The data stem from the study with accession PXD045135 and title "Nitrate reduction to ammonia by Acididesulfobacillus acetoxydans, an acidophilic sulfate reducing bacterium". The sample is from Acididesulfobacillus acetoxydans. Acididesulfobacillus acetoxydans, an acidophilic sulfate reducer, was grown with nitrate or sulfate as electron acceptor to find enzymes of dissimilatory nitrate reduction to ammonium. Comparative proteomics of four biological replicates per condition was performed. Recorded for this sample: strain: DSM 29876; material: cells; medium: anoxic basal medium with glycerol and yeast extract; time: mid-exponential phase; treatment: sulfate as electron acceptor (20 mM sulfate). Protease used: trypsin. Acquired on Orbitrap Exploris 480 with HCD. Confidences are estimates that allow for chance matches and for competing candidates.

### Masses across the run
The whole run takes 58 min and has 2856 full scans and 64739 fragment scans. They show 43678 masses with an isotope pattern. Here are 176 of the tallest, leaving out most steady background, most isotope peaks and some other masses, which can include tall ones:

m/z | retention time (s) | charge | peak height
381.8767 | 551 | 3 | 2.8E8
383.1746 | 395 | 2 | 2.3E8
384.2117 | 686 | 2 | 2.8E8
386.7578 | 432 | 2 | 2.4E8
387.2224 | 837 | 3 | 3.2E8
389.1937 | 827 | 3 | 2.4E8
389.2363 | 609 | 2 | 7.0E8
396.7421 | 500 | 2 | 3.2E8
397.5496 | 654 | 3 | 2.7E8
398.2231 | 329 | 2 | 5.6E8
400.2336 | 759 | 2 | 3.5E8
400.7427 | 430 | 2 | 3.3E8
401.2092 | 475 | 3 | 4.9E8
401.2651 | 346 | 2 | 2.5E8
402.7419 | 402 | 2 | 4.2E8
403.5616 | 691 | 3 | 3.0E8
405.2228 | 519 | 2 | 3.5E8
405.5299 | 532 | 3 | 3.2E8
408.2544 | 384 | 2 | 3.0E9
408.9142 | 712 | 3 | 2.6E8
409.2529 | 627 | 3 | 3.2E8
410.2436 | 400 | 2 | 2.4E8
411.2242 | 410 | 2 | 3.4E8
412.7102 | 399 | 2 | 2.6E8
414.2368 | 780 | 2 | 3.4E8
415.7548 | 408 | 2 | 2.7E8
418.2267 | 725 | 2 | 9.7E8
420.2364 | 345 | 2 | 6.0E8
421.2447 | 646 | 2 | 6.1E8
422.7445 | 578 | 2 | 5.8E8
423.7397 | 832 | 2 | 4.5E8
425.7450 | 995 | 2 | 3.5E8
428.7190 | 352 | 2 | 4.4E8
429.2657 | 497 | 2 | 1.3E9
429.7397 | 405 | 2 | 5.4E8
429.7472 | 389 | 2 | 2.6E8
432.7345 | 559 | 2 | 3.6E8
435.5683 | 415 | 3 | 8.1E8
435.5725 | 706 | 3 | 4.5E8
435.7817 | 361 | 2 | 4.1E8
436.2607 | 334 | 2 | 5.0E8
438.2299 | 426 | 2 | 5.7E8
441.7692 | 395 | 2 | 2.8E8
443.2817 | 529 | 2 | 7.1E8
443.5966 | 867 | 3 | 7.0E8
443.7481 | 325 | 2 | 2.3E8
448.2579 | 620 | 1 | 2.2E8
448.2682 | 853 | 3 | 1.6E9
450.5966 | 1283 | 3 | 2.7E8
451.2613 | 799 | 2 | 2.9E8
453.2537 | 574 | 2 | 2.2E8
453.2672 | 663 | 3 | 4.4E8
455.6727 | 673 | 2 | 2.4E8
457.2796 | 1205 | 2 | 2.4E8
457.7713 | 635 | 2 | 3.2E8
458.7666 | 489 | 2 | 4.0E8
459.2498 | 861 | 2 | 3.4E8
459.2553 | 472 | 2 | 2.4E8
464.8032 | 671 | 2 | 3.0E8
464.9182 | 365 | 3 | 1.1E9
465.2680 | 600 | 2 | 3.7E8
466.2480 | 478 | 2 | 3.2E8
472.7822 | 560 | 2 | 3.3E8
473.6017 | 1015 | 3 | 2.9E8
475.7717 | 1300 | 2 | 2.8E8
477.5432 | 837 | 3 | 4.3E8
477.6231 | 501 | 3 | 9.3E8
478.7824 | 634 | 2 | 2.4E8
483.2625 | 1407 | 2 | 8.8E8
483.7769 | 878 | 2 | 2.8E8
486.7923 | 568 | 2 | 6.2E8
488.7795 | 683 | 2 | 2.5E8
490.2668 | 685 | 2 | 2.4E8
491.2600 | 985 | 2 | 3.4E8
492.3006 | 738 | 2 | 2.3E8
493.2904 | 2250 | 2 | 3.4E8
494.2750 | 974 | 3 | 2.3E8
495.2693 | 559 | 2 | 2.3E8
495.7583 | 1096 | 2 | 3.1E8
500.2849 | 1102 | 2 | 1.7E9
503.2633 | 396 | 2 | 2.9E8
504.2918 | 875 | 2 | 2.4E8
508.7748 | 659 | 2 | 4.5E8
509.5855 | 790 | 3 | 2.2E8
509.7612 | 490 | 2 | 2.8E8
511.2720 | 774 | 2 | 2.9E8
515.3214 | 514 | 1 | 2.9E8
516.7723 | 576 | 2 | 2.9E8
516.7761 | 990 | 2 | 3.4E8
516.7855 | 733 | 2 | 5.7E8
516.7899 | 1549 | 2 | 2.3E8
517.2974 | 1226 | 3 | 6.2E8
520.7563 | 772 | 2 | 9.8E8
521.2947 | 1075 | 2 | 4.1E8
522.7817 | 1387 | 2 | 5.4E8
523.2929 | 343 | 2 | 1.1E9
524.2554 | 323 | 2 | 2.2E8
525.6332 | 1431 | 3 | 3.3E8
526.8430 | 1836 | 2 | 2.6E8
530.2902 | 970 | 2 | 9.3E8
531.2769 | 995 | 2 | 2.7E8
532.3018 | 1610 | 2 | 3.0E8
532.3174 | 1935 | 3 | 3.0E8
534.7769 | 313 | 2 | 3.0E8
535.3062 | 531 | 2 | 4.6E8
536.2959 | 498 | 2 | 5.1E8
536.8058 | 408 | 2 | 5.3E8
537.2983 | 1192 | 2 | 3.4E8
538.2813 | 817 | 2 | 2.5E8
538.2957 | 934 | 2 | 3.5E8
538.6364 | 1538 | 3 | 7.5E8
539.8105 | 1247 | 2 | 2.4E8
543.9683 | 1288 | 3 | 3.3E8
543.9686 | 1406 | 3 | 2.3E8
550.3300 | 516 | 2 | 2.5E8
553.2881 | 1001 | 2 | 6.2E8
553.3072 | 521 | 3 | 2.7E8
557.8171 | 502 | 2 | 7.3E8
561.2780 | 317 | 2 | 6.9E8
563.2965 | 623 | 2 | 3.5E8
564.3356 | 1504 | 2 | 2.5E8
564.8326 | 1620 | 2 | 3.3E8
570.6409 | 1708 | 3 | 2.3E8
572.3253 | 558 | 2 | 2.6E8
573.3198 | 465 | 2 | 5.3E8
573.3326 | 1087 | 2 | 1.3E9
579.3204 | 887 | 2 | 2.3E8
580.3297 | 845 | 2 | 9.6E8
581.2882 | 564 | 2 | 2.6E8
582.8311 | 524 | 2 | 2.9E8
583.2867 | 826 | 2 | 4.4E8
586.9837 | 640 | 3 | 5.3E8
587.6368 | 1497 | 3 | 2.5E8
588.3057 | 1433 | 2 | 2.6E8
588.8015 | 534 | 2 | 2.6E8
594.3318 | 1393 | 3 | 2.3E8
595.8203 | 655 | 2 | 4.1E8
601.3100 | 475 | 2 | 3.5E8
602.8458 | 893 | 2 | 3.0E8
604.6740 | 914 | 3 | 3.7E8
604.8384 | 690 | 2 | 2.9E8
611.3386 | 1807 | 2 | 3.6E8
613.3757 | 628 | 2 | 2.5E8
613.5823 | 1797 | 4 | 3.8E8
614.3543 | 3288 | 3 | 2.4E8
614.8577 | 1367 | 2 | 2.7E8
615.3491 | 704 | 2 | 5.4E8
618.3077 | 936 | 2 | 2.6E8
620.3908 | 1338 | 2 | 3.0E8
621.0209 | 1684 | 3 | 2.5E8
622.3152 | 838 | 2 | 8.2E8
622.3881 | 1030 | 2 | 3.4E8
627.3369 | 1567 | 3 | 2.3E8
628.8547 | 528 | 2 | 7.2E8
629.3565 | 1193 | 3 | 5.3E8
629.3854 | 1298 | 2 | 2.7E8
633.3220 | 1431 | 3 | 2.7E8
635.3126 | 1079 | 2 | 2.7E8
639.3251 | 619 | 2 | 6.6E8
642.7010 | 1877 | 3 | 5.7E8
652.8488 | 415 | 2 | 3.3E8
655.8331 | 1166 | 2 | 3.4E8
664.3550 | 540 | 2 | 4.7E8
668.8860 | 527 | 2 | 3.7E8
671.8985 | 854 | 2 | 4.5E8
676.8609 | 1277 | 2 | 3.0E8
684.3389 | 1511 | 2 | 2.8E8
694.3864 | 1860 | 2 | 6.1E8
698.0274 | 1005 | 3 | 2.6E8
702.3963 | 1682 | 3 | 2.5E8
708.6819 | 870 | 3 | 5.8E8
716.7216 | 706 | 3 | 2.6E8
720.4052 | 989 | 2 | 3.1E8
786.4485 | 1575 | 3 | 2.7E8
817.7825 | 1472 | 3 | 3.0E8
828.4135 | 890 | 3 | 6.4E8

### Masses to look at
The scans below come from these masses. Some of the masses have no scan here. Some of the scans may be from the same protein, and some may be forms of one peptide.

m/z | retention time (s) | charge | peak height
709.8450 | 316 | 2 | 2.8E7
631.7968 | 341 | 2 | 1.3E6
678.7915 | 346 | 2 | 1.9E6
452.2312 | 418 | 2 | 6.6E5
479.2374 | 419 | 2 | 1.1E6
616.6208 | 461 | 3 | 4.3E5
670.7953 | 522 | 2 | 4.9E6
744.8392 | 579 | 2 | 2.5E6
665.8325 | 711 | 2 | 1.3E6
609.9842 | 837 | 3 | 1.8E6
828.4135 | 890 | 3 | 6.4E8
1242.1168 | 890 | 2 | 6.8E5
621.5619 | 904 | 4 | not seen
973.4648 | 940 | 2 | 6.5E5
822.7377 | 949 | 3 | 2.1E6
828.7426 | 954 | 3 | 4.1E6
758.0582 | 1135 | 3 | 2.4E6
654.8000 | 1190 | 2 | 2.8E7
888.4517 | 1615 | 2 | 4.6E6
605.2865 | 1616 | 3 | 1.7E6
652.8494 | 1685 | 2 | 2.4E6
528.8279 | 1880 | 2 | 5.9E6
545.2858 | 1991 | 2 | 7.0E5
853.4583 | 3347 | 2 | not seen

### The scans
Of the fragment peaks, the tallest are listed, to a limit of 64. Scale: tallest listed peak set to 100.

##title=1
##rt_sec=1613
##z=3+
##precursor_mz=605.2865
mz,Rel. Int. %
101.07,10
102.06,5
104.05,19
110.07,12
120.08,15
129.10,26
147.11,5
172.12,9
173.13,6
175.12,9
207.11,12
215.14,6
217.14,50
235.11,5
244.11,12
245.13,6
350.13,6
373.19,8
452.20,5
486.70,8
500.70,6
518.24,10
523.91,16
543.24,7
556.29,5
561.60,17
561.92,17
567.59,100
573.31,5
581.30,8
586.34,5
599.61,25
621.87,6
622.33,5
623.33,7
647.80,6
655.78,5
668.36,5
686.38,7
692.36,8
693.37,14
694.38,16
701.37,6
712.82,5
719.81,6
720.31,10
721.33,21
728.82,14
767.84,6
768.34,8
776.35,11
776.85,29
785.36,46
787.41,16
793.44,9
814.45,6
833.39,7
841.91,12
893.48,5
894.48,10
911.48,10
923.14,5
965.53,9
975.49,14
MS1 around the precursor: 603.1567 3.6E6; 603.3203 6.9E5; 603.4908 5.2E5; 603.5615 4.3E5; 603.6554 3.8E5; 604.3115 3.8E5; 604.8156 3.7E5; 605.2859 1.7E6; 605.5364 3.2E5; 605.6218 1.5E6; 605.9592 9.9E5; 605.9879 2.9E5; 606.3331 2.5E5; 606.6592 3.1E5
Plausible peptides:
1) MIQFAEQNLQNGNRL plus a calcium ion in place of two protons (+37.947 Da), site not determined (0.90)
Peak labels: 217.14 = a2; 785.36 = y13^2; 776.85 = y13-NH3^2; 599.61 = precursor-NH3^3; 721.33 = y12^2; 104.05 = imm M; 561.60 = y14^3; 523.91 = y13^3; 120.08 = imm F; 841.91 = y14^2; 776.35 = y13-H2O^2; 911.48 = y8-NH3; 101.07 = imm Q; 373.19 = b3; 833.39 = y14-NH3^2; 701.37 = y6; 245.13 = b2; 814.45 = y7; 647.80 = y11^2; 712.82 = y12-NH3^2; 573.31 = y5; 556.29 = y5-NH3

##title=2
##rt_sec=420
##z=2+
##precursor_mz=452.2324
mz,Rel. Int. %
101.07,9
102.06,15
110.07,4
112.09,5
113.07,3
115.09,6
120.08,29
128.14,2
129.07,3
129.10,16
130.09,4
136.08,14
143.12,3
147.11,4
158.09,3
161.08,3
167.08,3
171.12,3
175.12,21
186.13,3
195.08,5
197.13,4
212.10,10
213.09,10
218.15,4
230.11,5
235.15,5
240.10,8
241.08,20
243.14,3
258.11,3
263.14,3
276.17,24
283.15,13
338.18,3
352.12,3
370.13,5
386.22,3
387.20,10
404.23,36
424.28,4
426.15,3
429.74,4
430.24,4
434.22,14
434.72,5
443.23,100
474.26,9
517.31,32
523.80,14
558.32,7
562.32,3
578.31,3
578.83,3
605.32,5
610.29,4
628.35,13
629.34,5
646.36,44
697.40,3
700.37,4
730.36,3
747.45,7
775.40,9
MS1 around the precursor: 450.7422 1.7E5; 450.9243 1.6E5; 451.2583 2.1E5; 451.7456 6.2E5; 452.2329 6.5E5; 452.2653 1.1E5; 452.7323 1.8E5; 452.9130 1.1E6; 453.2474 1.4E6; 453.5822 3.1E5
Plausible peptides:
1) QEELQTR (0.99)
Peak labels: 443.23 = precursor-H2O^2; 646.36 = y5; 404.23 = y3; 517.31 = y4; 276.17 = y2; 175.12 = y1; 241.08 = b2-NH3; 102.06 = imm E; 628.35 = y5-H2O; 387.20 = y3-NH3; 775.40 = y6; 101.07 = a1; 240.10 = b2-H2O; 370.13 = b3-NH3; 230.11 = a2; 112.09 = imm R-NH3; 629.34 = y5-NH3; 610.29 = b5-H2O; 158.09 = y1-NH3; 386.22 = y3-H2O; 243.14 = internal-EL; 258.11 = b2

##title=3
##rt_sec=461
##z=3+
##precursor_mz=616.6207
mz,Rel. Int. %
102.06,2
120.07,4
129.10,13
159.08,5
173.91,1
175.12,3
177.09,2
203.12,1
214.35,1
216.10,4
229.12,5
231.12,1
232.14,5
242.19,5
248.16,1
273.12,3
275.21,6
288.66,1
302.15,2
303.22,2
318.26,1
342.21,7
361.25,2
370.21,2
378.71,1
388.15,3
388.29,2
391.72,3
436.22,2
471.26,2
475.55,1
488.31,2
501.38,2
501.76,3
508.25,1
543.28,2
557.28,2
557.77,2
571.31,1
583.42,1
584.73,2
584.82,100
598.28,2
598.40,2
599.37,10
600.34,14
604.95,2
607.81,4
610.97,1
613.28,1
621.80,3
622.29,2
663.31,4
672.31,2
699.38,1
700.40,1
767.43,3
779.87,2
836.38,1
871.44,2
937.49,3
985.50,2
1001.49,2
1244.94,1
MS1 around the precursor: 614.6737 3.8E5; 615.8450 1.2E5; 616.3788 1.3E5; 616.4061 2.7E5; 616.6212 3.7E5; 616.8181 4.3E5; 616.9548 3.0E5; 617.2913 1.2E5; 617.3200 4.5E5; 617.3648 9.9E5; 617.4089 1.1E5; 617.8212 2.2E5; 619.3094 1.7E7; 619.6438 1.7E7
Plausible peptides:
1) GRKEEVGDGGQETVDGGGT (0.99)
Peak labels: 159.08 = y2-H2O; 663.31 = b13-H2O^2; 120.07 = y1; 216.10 = y3-H2O; 388.15 = y5-H2O; 621.80 = b12^2; 273.12 = y4-H2O; 871.44 = b8; 672.31 = b13^2; 557.28 = b11^2; 471.26 = b4; 102.06 = y1-H2O; 436.22 = b8^2; 177.09 = y2; 985.50 = b10; 836.38 = b17^2; 699.38 = b6; 613.28 = b12-NH3^2; 378.71 = b7^2

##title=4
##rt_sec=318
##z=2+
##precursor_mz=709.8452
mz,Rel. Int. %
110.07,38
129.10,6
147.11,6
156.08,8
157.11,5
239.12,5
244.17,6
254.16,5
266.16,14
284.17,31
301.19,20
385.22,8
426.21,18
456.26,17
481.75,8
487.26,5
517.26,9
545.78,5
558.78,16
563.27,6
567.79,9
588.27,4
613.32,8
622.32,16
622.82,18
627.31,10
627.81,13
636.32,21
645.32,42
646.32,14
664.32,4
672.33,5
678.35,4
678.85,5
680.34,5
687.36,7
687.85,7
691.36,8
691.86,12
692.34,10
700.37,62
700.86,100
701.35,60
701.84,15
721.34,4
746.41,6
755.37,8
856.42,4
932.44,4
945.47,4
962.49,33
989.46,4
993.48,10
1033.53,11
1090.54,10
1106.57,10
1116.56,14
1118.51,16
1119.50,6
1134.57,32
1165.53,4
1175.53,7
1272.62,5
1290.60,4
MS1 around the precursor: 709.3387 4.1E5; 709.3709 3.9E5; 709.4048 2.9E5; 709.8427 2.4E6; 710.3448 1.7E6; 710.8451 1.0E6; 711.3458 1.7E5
Plausible peptides:
1) PRGDHTGPNGEGPK (0.99)
Peak labels: 110.07 = imm H; 301.19 = y3; 426.21 = b4; 1118.51 = b11; 993.48 = y10; 755.37 = y8; 1175.53 = b12; 147.11 = y1; 129.10 = y1-H2O; 563.27 = b5; 244.17 = y2; 254.16 = b2; 487.26 = y5; 680.34 = y7-H2O; 1165.53 = y12; 721.34 = b7; 588.27 = b12^2; 856.42 = y9; 664.32 = b6; 932.44 = b9; 989.46 = b10
Apparently also in the isolation window: RPNLAGHTDATHK, charge 2, m/z 709.37; its peaks: 284.17 = y2; 385.22 = y3; 456.26 = y4; 672.33 = y6; 746.41 = b7; 962.49 = b9; 1033.53 = b10; 1134.57 = b11

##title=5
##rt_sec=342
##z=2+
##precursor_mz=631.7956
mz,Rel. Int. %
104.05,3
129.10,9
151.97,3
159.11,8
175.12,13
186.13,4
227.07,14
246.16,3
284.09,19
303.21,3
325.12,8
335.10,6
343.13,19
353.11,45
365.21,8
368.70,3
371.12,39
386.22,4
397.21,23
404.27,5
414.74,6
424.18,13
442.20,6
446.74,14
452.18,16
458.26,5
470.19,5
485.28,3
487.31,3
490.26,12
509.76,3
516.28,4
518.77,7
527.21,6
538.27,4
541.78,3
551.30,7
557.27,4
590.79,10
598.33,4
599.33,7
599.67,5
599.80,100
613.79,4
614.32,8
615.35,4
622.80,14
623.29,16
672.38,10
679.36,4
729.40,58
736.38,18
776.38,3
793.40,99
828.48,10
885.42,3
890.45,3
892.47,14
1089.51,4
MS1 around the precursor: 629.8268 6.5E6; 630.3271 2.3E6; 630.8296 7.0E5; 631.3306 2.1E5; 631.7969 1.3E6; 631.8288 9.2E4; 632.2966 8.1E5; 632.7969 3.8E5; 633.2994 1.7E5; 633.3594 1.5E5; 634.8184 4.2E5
Plausible peptides:
1) EN[Ammonia-loss]GSVGGQM[Oxidation]TKR (0.75)
Peak labels: 599.80 = precursor-CH4SO^2; 793.40 = y7; 729.40 = y7-CH4SO; 353.11 = b4-H2O; 371.12 = b4; 397.21 = y7^2; 343.13 = a4; 284.09 = b3; 736.38 = y6; 623.29 = precursor-NH3^2; 452.18 = b5-H2O; 446.74 = y8^2; 622.80 = precursor-H2O^2; 227.07 = b2; 892.47 = y8; 175.12 = y1; 490.26 = y9^2; 672.38 = y6-CH4SO; 365.21 = y7-CH4SO^2; 518.77 = y10^2; 551.30 = y4; 527.21 = b6; 414.74 = y8-CH4SO^2; 442.20 = a5; 404.27 = y3; 458.26 = y9-CH4SO^2; 470.19 = b5; 679.36 = y5; 776.38 = y7-NH3; 487.31 = y4-CH4SO; 303.21 = y2; 368.70 = y6^2; 104.05 = imm M; 509.76 = y10-H2O^2

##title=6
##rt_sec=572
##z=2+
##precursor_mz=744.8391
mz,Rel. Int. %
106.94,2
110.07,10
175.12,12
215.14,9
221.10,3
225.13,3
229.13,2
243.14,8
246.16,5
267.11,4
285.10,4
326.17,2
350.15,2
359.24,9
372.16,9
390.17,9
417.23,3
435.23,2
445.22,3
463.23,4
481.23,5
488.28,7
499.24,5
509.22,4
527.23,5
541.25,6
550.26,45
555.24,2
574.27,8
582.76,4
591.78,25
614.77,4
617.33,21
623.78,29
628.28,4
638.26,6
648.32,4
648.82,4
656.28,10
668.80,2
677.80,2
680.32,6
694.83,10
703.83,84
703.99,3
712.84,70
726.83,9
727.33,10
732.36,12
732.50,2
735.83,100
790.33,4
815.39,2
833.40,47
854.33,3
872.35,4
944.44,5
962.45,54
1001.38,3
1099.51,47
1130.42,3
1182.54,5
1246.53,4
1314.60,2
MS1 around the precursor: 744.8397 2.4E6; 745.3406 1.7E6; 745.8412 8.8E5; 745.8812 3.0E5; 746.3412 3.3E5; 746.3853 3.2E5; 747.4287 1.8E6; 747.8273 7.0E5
Plausible peptides:
1) ELM[Oxidation]HETDEEIAR (0.99)
Peak labels: 735.83 = precursor-H2O^2; 712.84 = precursor-CH4SO^2; 962.45 = y8; 1099.51 = y9; 833.40 = y7; 550.26 = y9^2; 623.78 = y10^2; 591.78 = y10-CH4SO^2; 617.33 = y5; 175.12 = y1; 732.36 = y6; 110.07 = imm H; 656.28 = b5; 372.16 = b3-H2O; 359.24 = y3; 390.17 = b3; 215.14 = a2; 243.14 = b2; 488.28 = y4; 680.32 = y11^2; 638.26 = b5-H2O; 541.25 = y9-H2O^2; 246.16 = y2; 944.44 = y8-H2O; 499.24 = a4; 527.23 = b4; 1182.54 = y10-CH4SO; 872.35 = b7; 614.77 = y10-H2O^2; 648.82 = y11-CH4SO^2 iso1; 267.11 = internal-HE; 648.32 = y11-CH4SO^2; 463.23 = b4-CH4SO; 509.22 = b4-H2O; 285.10 = internal-M[Oxidation]H; 628.28 = a5; 225.13 = b2-H2O; 229.13 = y2-NH3; 815.39 = y7-H2O; 326.17 = b3-CH4SO

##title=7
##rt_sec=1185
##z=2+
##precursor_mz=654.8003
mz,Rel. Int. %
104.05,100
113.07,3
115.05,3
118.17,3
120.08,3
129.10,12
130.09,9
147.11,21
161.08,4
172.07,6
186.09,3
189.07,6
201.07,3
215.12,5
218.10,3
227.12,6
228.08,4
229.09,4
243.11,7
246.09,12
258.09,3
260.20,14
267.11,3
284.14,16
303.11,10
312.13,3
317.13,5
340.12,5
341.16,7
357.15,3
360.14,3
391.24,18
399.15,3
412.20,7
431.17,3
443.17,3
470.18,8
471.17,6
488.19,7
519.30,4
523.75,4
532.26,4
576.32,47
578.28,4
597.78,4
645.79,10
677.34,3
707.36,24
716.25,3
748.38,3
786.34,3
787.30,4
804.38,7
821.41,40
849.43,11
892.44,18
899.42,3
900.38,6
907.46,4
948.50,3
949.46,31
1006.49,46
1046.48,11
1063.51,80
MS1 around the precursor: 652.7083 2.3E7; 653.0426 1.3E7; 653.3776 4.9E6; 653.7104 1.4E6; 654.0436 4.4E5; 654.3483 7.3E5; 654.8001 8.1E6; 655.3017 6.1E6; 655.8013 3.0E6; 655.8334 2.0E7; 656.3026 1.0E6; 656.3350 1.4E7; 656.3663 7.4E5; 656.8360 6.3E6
Plausible peptides:
1) GGMGGGANMGQMLK (0.99)
Peak labels: 104.05 = imm M; 1063.51 = y11; 576.32 = y5; 1006.49 = y10; 821.41 = y7; 949.46 = y9; 707.36 = y6; 147.11 = y1; 892.44 = y8; 391.24 = y3; 260.20 = y2; 246.09 = b3; 129.10 = y1-H2O; 1046.48 = y11-NH3; 645.79 = precursor-H2O^2; 303.11 = b4; 130.09 = y1-NH3; 470.18 = b7-H2O; 804.38 = y7-NH3; 243.11 = internal-GAN; 488.19 = b7; 189.07 = internal-GM; 172.07 = internal-GGG; 317.13 = internal-ANM; 519.30 = y4; 523.75 = y11-NH3^2; 228.08 = b3-H2O; 161.08 = internal-GM-CO; 597.78 = y12^2; 532.26 = y11^2; 360.14 = b5; 218.10 = a3; 186.09 = internal-AN; 716.25 = b9-NH3; 431.17 = internal-NMGQ; 115.05 = b2; 399.15 = b6-H2O

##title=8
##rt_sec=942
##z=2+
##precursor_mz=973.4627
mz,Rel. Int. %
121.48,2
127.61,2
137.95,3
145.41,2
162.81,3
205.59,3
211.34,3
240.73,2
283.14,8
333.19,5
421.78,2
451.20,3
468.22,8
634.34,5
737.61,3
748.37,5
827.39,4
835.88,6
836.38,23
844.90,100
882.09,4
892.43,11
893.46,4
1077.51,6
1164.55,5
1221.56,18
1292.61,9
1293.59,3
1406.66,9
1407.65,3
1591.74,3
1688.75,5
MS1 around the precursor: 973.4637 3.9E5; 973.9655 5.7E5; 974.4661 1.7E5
Plausible peptides:
1) SGIPGQNAGSGQGSGGPGFTGR (0.99)
Peak labels: 844.90 = y19^2; 836.38 = y19-NH3^2; 1221.56 = y14; 892.43 = y10; 1406.66 = y16; 1292.61 = y15; 468.22 = internal-PGQNA; 283.14 = internal-PGQ; 1077.51 = y12; 835.88 = y19-H2O^2; 333.19 = y3; 1164.55 = y13; 1688.75 = y19; 748.37 = y8; 634.34 = y6; 1591.74 = y18

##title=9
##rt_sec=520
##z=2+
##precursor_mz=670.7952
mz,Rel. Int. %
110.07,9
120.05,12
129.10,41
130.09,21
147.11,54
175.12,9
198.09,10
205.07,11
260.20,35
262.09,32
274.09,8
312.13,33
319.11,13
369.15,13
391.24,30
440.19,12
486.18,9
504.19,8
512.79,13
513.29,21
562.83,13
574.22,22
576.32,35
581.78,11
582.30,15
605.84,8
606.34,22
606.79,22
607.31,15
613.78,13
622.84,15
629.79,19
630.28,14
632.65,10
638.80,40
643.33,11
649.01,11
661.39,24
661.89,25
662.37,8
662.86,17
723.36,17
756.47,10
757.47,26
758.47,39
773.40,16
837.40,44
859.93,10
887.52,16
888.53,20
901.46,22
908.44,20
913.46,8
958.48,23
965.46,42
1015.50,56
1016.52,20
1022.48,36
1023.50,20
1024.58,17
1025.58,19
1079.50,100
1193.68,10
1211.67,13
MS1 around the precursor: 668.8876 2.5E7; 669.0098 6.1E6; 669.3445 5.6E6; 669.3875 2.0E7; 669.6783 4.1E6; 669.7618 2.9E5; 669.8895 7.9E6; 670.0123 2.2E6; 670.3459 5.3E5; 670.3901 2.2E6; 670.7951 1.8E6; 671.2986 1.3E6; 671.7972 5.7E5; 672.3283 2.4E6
Against scan 7, the neutral mass is about 31.99 Da heavier. The peaks in common include scan 7's y1, y2, y3 and y5. Shifted by that mass, divided by the ion's charge: that scan's y12^2 to 613.78.
Plausible peptides:
1) GGM[Oxidation]GGGANM[Oxidation]GQMLK (0.99)
Peak labels: 1079.50 = y11; 1015.50 = y11-CH4SO; 147.11 = y1; 837.40 = y7; 965.46 = y9; 129.10 = y1-H2O; 638.80 = precursor-CH4SO^2; 1022.48 = y10; 260.20 = y2; 576.32 = y5; 312.13 = b5-CH4SO; 262.09 = b3; 391.24 = y3; 958.48 = y10-CH4SO; 901.46 = y9-CH4SO; 130.09 = y1-NH3; 908.44 = y8; 723.36 = y6; 773.40 = y7-CH4SO; 319.11 = b4; 369.15 = b6-CH4SO; 613.78 = y12^2; 440.19 = b7-CH4SO; 581.78 = y12-CH4SO^2; 198.09 = b3-CH4SO; 486.18 = b7-H2O; 504.19 = b7

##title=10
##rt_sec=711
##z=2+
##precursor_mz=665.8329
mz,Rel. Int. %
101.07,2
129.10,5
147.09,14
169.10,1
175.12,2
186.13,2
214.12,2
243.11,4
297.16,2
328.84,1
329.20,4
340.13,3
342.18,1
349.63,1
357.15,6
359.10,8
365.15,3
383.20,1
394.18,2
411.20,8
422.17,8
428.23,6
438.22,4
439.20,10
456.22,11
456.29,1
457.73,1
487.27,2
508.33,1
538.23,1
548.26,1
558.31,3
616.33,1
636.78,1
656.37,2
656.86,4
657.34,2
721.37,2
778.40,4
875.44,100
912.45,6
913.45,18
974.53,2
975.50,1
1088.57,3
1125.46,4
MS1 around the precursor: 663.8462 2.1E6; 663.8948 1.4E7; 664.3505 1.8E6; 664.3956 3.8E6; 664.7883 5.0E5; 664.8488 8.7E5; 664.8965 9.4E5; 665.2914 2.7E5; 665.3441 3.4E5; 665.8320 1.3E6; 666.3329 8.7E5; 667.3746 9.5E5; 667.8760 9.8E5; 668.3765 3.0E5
Plausible peptides:
1) GGQNVPGYASAPGR (0.99)
Peak labels: 875.44 = y9; 456.22 = b5; 439.20 = b5-NH3; 357.15 = b4; 428.23 = a5; 438.22 = y9^2; 243.11 = b3; 778.40 = y8; 329.20 = y3; 340.13 = b4-NH3; 558.31 = y6; 1088.57 = y11; 101.07 = imm Q; 186.13 = internal-NV-CO; 721.37 = y7; 175.12 = y1; 487.27 = y5; 974.53 = y10; 214.12 = internal-NV; 342.18 = internal-QNV; 169.10 = internal-AP; 383.20 = y4-NH3

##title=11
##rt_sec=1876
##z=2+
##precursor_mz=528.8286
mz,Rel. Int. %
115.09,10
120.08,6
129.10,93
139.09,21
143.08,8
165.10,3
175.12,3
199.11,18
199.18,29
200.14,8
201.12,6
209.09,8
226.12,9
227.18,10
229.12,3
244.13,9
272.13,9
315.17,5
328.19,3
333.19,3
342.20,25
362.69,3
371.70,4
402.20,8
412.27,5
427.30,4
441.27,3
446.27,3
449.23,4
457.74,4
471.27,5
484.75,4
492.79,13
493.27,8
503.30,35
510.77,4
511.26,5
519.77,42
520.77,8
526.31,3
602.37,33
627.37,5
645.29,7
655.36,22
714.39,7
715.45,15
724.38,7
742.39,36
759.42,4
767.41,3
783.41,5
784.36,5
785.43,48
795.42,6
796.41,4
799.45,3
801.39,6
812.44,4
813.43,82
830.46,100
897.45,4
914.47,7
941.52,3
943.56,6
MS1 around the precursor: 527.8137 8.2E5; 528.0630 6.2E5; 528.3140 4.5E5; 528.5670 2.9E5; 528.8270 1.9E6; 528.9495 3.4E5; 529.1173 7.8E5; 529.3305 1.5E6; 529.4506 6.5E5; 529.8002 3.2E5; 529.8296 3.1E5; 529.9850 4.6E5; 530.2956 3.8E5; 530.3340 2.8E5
Plausible peptides:
1) LLDIVGLASR (0.99)
Peak labels: 503.30 = y5; 602.37 = y6; 199.18 = a2; 342.20 = b3; 715.45 = y7; 227.18 = b2; 943.56 = y9; 175.12 = y1; 333.19 = y3; 328.19 = internal-DIV; 446.27 = y4; 441.27 = internal-LDIV

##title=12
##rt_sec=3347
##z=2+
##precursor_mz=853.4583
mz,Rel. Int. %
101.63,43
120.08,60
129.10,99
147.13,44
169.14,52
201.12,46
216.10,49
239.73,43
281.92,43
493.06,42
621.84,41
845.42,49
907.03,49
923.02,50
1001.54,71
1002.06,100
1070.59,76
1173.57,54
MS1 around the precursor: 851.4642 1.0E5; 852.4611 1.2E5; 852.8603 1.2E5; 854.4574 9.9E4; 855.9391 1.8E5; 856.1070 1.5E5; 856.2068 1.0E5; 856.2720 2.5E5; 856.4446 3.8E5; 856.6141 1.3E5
Plausible peptides:
1) KQLDGYTRNINDLR (0.50)
Peak labels: 1001.54 = y8

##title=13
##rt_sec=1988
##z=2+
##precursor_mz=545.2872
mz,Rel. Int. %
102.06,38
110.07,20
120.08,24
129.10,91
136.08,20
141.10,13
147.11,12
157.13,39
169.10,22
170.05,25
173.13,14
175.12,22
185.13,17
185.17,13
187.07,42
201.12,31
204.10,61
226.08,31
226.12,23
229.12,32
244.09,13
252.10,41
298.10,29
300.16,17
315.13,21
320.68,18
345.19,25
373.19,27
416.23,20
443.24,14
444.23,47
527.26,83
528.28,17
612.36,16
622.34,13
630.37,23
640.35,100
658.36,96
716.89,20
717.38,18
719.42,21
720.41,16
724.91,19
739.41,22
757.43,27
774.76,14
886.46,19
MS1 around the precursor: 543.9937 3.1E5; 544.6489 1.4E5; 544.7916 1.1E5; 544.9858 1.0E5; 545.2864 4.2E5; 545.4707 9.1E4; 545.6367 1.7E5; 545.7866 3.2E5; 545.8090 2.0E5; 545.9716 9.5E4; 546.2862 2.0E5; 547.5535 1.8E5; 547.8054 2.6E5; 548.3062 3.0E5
Plausible peptides:
1) PAGFATLVENA (0.99)
Peak labels: 640.35 = b7-H2O; 658.36 = b7; 527.26 = b6-H2O; 204.10 = y2; 444.23 = b5; 187.07 = y2-NH3; 102.06 = imm E; 229.12 = internal-VE; 201.12 = internal-VE-CO; 226.08 = internal-EN-H2O; 757.43 = b8; 373.19 = b4; 345.19 = a4; 120.08 = imm F; 226.12 = b3; 630.37 = a7; 739.41 = b8-H2O; 169.10 = b2; 315.13 = y3-H2O; 416.23 = a5; 886.46 = b9; 717.38 = y7; 528.28 = y5-NH3; 244.09 = internal-EN; 141.10 = a2

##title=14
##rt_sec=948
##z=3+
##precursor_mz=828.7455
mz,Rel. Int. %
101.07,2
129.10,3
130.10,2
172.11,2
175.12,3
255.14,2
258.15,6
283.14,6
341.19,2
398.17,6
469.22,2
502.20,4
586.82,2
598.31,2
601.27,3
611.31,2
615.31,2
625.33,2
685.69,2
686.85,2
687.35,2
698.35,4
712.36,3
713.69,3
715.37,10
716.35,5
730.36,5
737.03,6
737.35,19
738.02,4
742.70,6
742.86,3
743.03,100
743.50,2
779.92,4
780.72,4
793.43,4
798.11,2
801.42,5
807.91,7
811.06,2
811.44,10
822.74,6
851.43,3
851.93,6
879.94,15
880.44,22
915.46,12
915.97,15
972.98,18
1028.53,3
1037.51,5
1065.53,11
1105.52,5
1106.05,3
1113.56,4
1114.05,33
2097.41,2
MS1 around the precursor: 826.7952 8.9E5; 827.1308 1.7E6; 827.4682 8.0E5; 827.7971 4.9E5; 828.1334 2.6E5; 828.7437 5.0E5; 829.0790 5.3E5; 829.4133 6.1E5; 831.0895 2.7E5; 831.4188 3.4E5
Plausible peptides:
1) SGIPGQN[Deamidated]AGSGQGSGGPGFTGRAPVNR (0.85)
Peak labels: 743.03 = y24^3; 1114.05 = y24^2; 880.44 = y19^2 iso1; 972.98 = y21^2; 879.94 = y19^2; 915.97 = y20^2 iso1; 915.46 = y20^2; 1065.53 = y23^2; 715.37 = y15^2; 807.91 = y17^2; 283.14 = internal-PGQ; 851.93 = y18^2 iso1; 822.74 = precursor-H2O^3; 398.17 = internal-PGQN[Deamidated]; 258.15 = b3; 1105.52 = y24-NH3^2; 780.72 = y25^3; 851.43 = y18^2; 175.12 = y1; 101.07 = imm Q

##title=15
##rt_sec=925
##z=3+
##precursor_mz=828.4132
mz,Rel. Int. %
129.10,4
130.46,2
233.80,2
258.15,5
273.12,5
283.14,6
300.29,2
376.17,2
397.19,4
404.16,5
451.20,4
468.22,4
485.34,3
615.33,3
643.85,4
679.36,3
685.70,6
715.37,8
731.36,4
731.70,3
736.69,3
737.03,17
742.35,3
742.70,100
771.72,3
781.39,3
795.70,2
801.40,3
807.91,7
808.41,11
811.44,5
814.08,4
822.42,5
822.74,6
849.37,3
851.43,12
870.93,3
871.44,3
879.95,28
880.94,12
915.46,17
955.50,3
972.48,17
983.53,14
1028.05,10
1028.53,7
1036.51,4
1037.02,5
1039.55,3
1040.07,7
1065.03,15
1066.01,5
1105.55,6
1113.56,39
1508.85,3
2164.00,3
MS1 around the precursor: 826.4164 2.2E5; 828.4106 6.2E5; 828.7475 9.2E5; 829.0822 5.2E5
Against scan 14, the neutral mass is about 1.00 Da lighter. Shared peaks include scan 14's b3, y15^2, y17^2, y18^2, y19^2 and y20^2. Moved by the same mass, divided by the ion's charge: that scan's y21^2 to 972.48, y23^2 to 1065.03, y24^2 to 1113.56, y24^3 to 742.70.
Plausible peptides:
1) SGIPGQNAGSGQGSGGPGFTGRAPVNR (0.90)
Peak labels: 742.70 = y24^3; 1113.56 = y24^2; 879.95 = y19^2; 972.48 = y21^2; 915.46 = y20^2; 1065.03 = y23^2; 851.43 = y18^2; 808.41 = y17^2 iso1; 715.37 = y15^2; 807.91 = y17^2; 822.74 = precursor-NH3^3; 283.14 = internal-PGQ; 258.15 = b3; 822.42 = precursor-H2O^3; 468.22 = internal-PGQNA; 397.19 = internal-PGQN; 1036.51 = y22^2; 870.93 = y19-H2O^2; 871.44 = y19-NH3^2

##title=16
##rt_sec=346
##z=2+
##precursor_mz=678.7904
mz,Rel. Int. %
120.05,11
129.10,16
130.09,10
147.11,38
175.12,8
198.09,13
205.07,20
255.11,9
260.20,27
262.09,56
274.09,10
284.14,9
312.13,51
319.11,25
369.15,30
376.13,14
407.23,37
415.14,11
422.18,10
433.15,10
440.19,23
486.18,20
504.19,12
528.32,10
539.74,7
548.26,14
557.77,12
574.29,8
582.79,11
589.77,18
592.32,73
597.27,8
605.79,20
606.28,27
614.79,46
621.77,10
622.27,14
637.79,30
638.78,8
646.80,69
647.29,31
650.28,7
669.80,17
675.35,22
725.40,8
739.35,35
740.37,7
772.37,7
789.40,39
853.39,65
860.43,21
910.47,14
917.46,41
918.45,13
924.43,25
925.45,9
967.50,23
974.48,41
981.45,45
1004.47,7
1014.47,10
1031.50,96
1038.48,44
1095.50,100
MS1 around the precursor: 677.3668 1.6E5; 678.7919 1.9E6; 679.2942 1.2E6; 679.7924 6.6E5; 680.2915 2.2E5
Plausible peptides:
1) GGM[Oxidation]GGGANMGQM[Dioxidation]LK (0.45)
2) GGM[Oxidation]GGGANM[Dioxidation]GQMLK (0.40)
Peak labels (top candidate): 1095.50 = y11; 646.80 = precursor-CH4SO^2; 853.39 = y7; 262.09 = b3; 312.13 = b5-CH4SO; 981.45 = y9; 1038.48 = y10; 147.11 = y1; 739.35 = y6; 369.15 = b6-CH4SO; 260.20 = y2; 924.43 = y8; 319.11 = b4; 440.19 = b7-CH4SO; 486.18 = b7-H2O; 589.77 = y12-CH4SO^2; 129.10 = y1-H2O; 548.26 = y11^2; 376.13 = b5; 622.27 = y12^2 iso1; 198.09 = b3-CH4SO; 504.19 = b7; 415.14 = b6-H2O; 130.09 = y1-NH3; 433.15 = b6; 621.77 = y12^2; 255.11 = b4-CH4SO; 650.28 = y13^2; 539.74 = y11-NH3^2

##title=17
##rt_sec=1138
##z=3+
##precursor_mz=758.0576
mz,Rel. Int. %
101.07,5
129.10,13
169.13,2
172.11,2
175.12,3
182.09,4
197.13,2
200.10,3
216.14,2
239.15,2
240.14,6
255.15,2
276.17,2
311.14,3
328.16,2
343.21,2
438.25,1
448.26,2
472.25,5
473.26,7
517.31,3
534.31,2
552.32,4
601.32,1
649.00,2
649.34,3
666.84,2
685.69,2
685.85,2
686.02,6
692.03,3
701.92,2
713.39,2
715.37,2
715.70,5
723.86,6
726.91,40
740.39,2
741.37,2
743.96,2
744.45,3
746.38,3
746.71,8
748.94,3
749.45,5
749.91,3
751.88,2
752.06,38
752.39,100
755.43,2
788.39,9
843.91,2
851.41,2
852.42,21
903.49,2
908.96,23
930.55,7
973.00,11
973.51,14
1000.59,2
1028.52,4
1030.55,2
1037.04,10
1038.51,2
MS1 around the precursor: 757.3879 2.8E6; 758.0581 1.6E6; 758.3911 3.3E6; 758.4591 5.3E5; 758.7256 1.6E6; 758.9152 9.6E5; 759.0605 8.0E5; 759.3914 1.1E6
Against scan 2, the neutral mass is about 1368.70 Da heavier. The peaks in common include scan 2's y1, y2 and y4.
Plausible peptides:
1) QAQKLQENMARAQEELQTR (0.99)
Peak labels: 752.39 = precursor-NH3^3; 752.06 = precursor-H2O^3; 908.96 = y15^2; 852.42 = y14^2; 973.51 = y16^2 iso1; 973.00 = y16^2; 1037.04 = y17^2; 788.39 = y13^2; 723.86 = y12^2; 101.07 = a1; 552.32 = b5-NH3; 182.09 = b2-H2O; 1028.52 = y17-NH3^2; 175.12 = y1; 200.10 = b2; 649.34 = y16^3 iso1; 517.31 = y4; 311.14 = b3-NH3; 328.16 = b3; 172.11 = a2; 649.00 = y16^3; 740.39 = b13-H2O^2; 276.17 = y2; 843.91 = y14-NH3^2; 666.84 = y11^2; 601.32 = y10^2; 438.25 = b4-H2O

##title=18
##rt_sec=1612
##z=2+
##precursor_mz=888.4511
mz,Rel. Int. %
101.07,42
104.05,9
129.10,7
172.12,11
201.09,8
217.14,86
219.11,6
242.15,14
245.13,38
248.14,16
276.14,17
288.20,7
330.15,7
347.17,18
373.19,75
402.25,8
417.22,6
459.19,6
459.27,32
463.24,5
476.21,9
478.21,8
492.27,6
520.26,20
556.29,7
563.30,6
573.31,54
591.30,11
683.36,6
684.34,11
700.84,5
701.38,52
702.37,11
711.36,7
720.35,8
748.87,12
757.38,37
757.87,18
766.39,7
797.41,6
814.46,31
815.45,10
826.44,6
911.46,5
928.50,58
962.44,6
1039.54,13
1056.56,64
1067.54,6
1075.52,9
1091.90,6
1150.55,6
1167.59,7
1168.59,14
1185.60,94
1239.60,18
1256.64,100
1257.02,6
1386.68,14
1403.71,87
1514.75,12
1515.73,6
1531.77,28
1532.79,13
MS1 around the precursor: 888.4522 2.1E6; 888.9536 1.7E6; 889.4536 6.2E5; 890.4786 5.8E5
Compared with scan 1, the neutral mass is about 37.95 Da lighter. The peaks in common include that scan's b2, b3, y5, y6 and y7. Shifted by that mass, divided by the ion's charge: scan 1's y12^2 to 702.37, y13^2 to 766.39.
Plausible peptides:
1) MIQFAEQNLQNGNRL (0.99)
Peak labels: 1256.64 = y11; 1185.60 = y10; 1403.71 = y12; 217.14 = a2; 373.19 = b3; 1056.56 = y9; 928.50 = y8; 573.31 = y5; 701.38 = y6; 101.07 = imm Q; 245.13 = b2; 757.38 = y13-H2O^2; 459.27 = y4; 814.46 = y7; 1531.77 = y13; 520.26 = b4; 347.17 = internal-QFA; 757.87 = y13-NH3^2; 1239.60 = y11-NH3; 276.14 = internal-QF; 248.14 = internal-QF-CO; 242.15 = internal-IQ; 1386.68 = y12-NH3; 1168.59 = y10-NH3; 1039.54 = y9-NH3; 1514.75 = y13-NH3; 684.34 = y6-NH3; 591.30 = b5; 702.37 = y12^2; 476.21 = internal-QFAE; 1075.52 = b9; 104.05 = imm M; 720.35 = b6; 201.09 = internal-AE; 402.25 = y3; 1167.59 = y10-H2O; 556.29 = y5-NH3; 766.39 = y13^2; 288.20 = y2; 492.27 = a4; 219.11 = internal-FA; 563.30 = a5; 962.44 = b8; 911.46 = y8-NH3

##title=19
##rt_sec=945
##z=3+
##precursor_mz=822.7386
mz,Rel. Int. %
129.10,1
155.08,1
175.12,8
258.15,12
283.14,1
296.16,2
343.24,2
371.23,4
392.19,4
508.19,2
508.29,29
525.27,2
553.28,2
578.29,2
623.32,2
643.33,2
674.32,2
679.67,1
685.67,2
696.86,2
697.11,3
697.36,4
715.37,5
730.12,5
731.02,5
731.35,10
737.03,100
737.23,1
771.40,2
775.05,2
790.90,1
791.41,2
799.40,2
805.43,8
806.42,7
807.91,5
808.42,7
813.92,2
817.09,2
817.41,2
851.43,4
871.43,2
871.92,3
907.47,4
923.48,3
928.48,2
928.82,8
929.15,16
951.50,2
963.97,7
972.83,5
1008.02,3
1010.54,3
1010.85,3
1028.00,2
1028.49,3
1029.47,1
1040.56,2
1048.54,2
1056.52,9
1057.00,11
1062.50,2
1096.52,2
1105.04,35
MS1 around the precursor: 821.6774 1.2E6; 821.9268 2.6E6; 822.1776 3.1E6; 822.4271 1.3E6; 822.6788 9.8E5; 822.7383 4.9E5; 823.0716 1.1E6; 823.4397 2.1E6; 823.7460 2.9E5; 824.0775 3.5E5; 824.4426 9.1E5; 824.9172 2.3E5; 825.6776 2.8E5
Plausible peptides:
1) SGIPGQN[Ammonia-loss]AGSGQGSGGPGFTGRAPVNR (0.20)
2) SGIPGQNAGSGQ[Ammonia-loss]GSGGPGFTGRAPVNR (0.10)
Peak labels (top candidate): 737.03 = y24^3; 1105.04 = y24^2; 258.15 = b3; 1056.52 = y23^2; 175.12 = y1; 963.97 = y21^2; 715.37 = y15^2; 807.91 = y17^2; 851.43 = y18^2; 1028.00 = y22^2; 871.43 = y19-NH3^2; 799.40 = y17-NH3^2; 1096.52 = y24-NH3^2; 283.14 = internal-PGQ

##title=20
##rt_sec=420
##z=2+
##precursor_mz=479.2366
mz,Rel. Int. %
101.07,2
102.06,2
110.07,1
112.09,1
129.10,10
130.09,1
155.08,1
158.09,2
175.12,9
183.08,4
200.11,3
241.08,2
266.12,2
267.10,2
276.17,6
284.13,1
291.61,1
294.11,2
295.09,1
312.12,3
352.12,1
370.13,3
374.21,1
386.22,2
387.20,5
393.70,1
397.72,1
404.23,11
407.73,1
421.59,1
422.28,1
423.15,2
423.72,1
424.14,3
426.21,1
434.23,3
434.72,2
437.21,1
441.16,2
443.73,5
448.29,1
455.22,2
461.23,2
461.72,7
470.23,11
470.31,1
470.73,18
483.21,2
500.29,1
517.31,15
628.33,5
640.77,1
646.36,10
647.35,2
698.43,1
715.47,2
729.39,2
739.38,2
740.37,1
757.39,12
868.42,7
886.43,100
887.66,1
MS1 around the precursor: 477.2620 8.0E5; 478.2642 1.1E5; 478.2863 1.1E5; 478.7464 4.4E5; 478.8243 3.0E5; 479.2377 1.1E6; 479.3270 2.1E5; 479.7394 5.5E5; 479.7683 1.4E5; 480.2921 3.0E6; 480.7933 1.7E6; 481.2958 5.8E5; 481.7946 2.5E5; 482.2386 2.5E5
Relative to scan 2, the neutral mass is about 54.01 Da heavier. The two peak together, so the shorter may have broken off the longer in the ion source. Shared peaks include that scan's y1, y2, y3, y4 and y5. Moved by the same mass: scan 2's b2 to 312.12 (b3 here).
Plausible peptides:
1) AQ[Ammonia-loss]EELQTR (0.70)
Peak labels: 886.43 = y7; 470.73 = precursor-NH3^2; 517.31 = y4; 757.39 = y6-H2O; 470.23 = precursor-H2O^2; 404.23 = y3; 646.36 = y5; 175.12 = y1; 868.42 = y7-H2O; 276.17 = y2; 387.20 = y3-NH3; 443.73 = y7^2; 183.08 = b2; 424.14 = b4-NH3; 370.13 = internal-Q[Ammonia-loss]EE; 312.12 = b3; 241.08 = internal-Q[Ammonia-loss]E; 101.07 = imm Q; 294.11 = b3-H2O; 423.15 = b4-H2O; 386.22 = y3-H2O; 102.06 = imm E; 434.72 = y7-H2O^2; 158.09 = y1-NH3; 441.16 = b4; 483.21 = internal-Q[Ammonia-loss]EEL; 284.13 = a3; 112.09 = imm R-NH3; 155.08 = a2; 352.12 = internal-Q[Ammonia-loss]EE-H2O; 500.29 = y4-NH3; 295.09 = b3-NH3

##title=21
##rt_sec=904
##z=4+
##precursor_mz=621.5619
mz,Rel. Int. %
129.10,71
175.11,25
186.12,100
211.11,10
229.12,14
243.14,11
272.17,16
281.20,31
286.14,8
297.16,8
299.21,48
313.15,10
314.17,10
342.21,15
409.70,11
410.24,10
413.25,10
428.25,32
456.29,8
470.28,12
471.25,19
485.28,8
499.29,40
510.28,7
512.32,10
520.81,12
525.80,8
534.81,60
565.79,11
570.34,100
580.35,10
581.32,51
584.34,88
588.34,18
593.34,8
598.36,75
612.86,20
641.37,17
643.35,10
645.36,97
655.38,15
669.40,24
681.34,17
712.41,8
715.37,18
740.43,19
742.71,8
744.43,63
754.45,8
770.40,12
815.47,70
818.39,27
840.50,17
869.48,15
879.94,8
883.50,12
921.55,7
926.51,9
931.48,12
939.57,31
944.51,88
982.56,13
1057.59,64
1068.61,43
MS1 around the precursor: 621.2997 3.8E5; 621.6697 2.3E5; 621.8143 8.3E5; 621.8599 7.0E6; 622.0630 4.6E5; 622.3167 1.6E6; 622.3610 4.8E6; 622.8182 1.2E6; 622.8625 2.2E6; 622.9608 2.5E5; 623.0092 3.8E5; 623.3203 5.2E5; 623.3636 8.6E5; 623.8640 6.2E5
The same neutral mass as scan 15, in a different charge state and at about the same time. Shared peaks include scan 15's y15^2, y19^2 and y24^3.
Plausible peptides:
1) SGIPGQNAGSGQGSGGPGFTGRAPVNR (0.60)
Peak labels: 715.37 = y15^2; 770.40 = y16-H2O^2; 643.35 = y13^2; 485.28 = y4; 879.94 = y19^2; 712.41 = y6; 742.71 = y24^3
Apparently also in the isolation window: GKIEAVGGKVEVG, charge 2, m/z 621.86; its peaks: 175.11 = y2; 186.12 = b2; 299.21 = b3; 428.25 = b4; 499.29 = b5; 588.34 = y6; 598.36 = b6; 645.36 = y7; 655.38 = b7; 744.43 = y8; 815.47 = y9; 840.50 = b9; 939.57 = b10; 944.51 = y10; 1057.59 = y11; 1068.61 = b11

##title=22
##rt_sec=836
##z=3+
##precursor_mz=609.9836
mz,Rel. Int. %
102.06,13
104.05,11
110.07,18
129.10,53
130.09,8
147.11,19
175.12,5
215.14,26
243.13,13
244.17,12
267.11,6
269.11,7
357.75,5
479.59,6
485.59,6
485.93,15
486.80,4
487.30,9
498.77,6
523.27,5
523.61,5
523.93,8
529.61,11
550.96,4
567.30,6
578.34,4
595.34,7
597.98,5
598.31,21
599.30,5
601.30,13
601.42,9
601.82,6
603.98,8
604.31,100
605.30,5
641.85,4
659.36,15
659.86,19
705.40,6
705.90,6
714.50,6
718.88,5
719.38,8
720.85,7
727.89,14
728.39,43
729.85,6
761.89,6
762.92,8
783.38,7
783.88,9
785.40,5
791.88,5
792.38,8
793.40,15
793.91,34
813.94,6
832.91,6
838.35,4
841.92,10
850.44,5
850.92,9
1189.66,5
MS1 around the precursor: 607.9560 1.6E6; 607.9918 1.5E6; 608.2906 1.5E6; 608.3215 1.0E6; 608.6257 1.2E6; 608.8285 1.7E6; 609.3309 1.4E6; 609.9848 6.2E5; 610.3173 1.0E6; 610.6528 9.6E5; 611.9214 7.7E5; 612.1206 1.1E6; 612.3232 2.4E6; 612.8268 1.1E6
Plausible peptides:
1) ELMHETDEEIARKVK (0.99)
Peak labels: 129.10 = y1-H2O; 215.14 = a2; 659.86 = y11^2 iso1; 147.11 = y1; 110.07 = imm H; 793.40 = y13^2; 659.36 = y11^2; 727.89 = y12^2; 102.06 = a1; 243.13 = b2; 104.05 = imm M; 601.42 = y5; 783.88 = b13-NH3^2 iso1; 130.09 = y1-NH3; 603.98 = precursor-H2O^3; 792.38 = b13^2 iso1; 719.38 = y12-H2O^2 iso1; 783.38 = b13-NH3^2; 269.11 = internal-MH; 267.11 = internal-HE; 485.59 = y12^3; 714.50 = y6; 718.88 = y12-H2O^2; 791.88 = b13^2; 357.75 = y6^2; 486.80 = y8^2

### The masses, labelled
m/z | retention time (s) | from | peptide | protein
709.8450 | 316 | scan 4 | PRGDHTGPNGEGPK | Af2391 predicted (A0A8S0X3Y9)
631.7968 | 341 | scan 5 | EN[Ammonia-loss]GSVGGQM[Oxidation]TKR (uncertain) | Small, acid-soluble spore proteins, alpha/beta type (A0A8S0WPA8), if the peptide is right
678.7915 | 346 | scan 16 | GGM[Oxidation]GGGANMGQM[Dioxidation]LK (site uncertain) | Nucleoid-associated protein DEACI_0491 (A0A8S0XUY3)
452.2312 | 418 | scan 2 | QEELQTR | Nucleoid-associated protein DEACI_0491 (A0A8S0XUY3)
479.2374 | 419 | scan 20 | AQ[Ammonia-loss]EELQTR (uncertain) | Nucleoid-associated protein DEACI_0491 (A0A8S0XUY3), if the peptide is right
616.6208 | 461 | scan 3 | GRKEEVGDGGQETVDGGGT | ABC transporter (A0A8S0W2V7)
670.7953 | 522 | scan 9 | GGM[Oxidation]GGGANM[Oxidation]GQMLK | Nucleoid-associated protein DEACI_0491 (A0A8S0XUY3)
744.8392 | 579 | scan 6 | ELM[Oxidation]HETDEEIAR | tpiA
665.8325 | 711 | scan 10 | GGQNVPGYASAPGR | Af2391 predicted (A0A8S0X3Y9)
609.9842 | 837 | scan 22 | ELMHETDEEIARKVK | tpiA
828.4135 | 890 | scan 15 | SGIPGQNAGSGQGSGGPGFTGRAPVNR | Af2391 predicted (A0A8S0X3Y9)
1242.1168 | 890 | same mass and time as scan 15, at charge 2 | SGIPGQNAGSGQGSGGPGFTGRAPVNR | Af2391 predicted (A0A8S0X3Y9)
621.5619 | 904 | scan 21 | SGIPGQNAGSGQGSGGPGFTGRAPVNR (uncertain) | Af2391 predicted (A0A8S0X3Y9), if the peptide is right
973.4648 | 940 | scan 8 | SGIPGQNAGSGQGSGGPGFTGR | Af2391 predicted (A0A8S0X3Y9)
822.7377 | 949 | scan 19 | SGIPGQN[Ammonia-loss]AGSGQGSGGPGFTGRAPVNR (only a guess) | Af2391 predicted (A0A8S0X3Y9), if the peptide is right
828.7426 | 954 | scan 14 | SGIPGQN[Deamidated]AGSGQGSGGPGFTGRAPVNR | Af2391 predicted (A0A8S0X3Y9)
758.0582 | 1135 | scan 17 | QAQKLQENMARAQEELQTR | Nucleoid-associated protein DEACI_0491 (A0A8S0XUY3)
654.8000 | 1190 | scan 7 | GGMGGGANMGQMLK | Nucleoid-associated protein DEACI_0491 (A0A8S0XUY3)
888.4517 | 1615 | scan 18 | MIQFAEQNLQNGNRL | Small, acid-soluble spore proteins, alpha/beta type (A0A8S0WPA8)
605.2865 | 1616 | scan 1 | MIQFAEQNLQNGNRL with a calcium ion in place of two protons (+37.947 Da); the site is not settled | Small, acid-soluble spore proteins, alpha/beta type (A0A8S0WPA8)
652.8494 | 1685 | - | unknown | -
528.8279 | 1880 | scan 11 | LLDIVGLASR | ABC transporter (A0A8S0W2V7)
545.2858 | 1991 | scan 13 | PAGFATLVENA | tpiA
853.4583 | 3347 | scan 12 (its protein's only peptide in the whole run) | KQLDGYTRNINDLR (only a guess) | 1-deoxy-D-xylulose-5-phosphate synthase (A0A8S0WR23), if the peptide is right (rests on one peptide)

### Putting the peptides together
- Scans 2, 7, 9, 16 and 17: 3 peptides of Nucleoid-associated protein DEACI_0491 (DEACI_0491, A0A8S0XUY3). These scans cover residues 5-37 of its 112 residues. Scan 20 may belong here too.
- Scans 3 and 11: 2 peptides of ABC transporter (DEACI_1386, A0A8S0W2V7). These scans cover residues 168-177 and 359-377 of its 377 residues.
- Scans 4, 8, 10, 14 and 15: 4 peptides of Af2391 predicted (DEACI_1023, A0A8S0X3Y9). These scans cover residues 2-15, 24-37 and 44-70 of its 82 residues. Scans 19 and 21 may belong here too.
- Scans 6, 13 and 22: 3 peptides of Triosephosphate isomerase (tpiA, A0A8S0WVL2). These scans cover residues 102-116 and 241-251 of its 251 residues.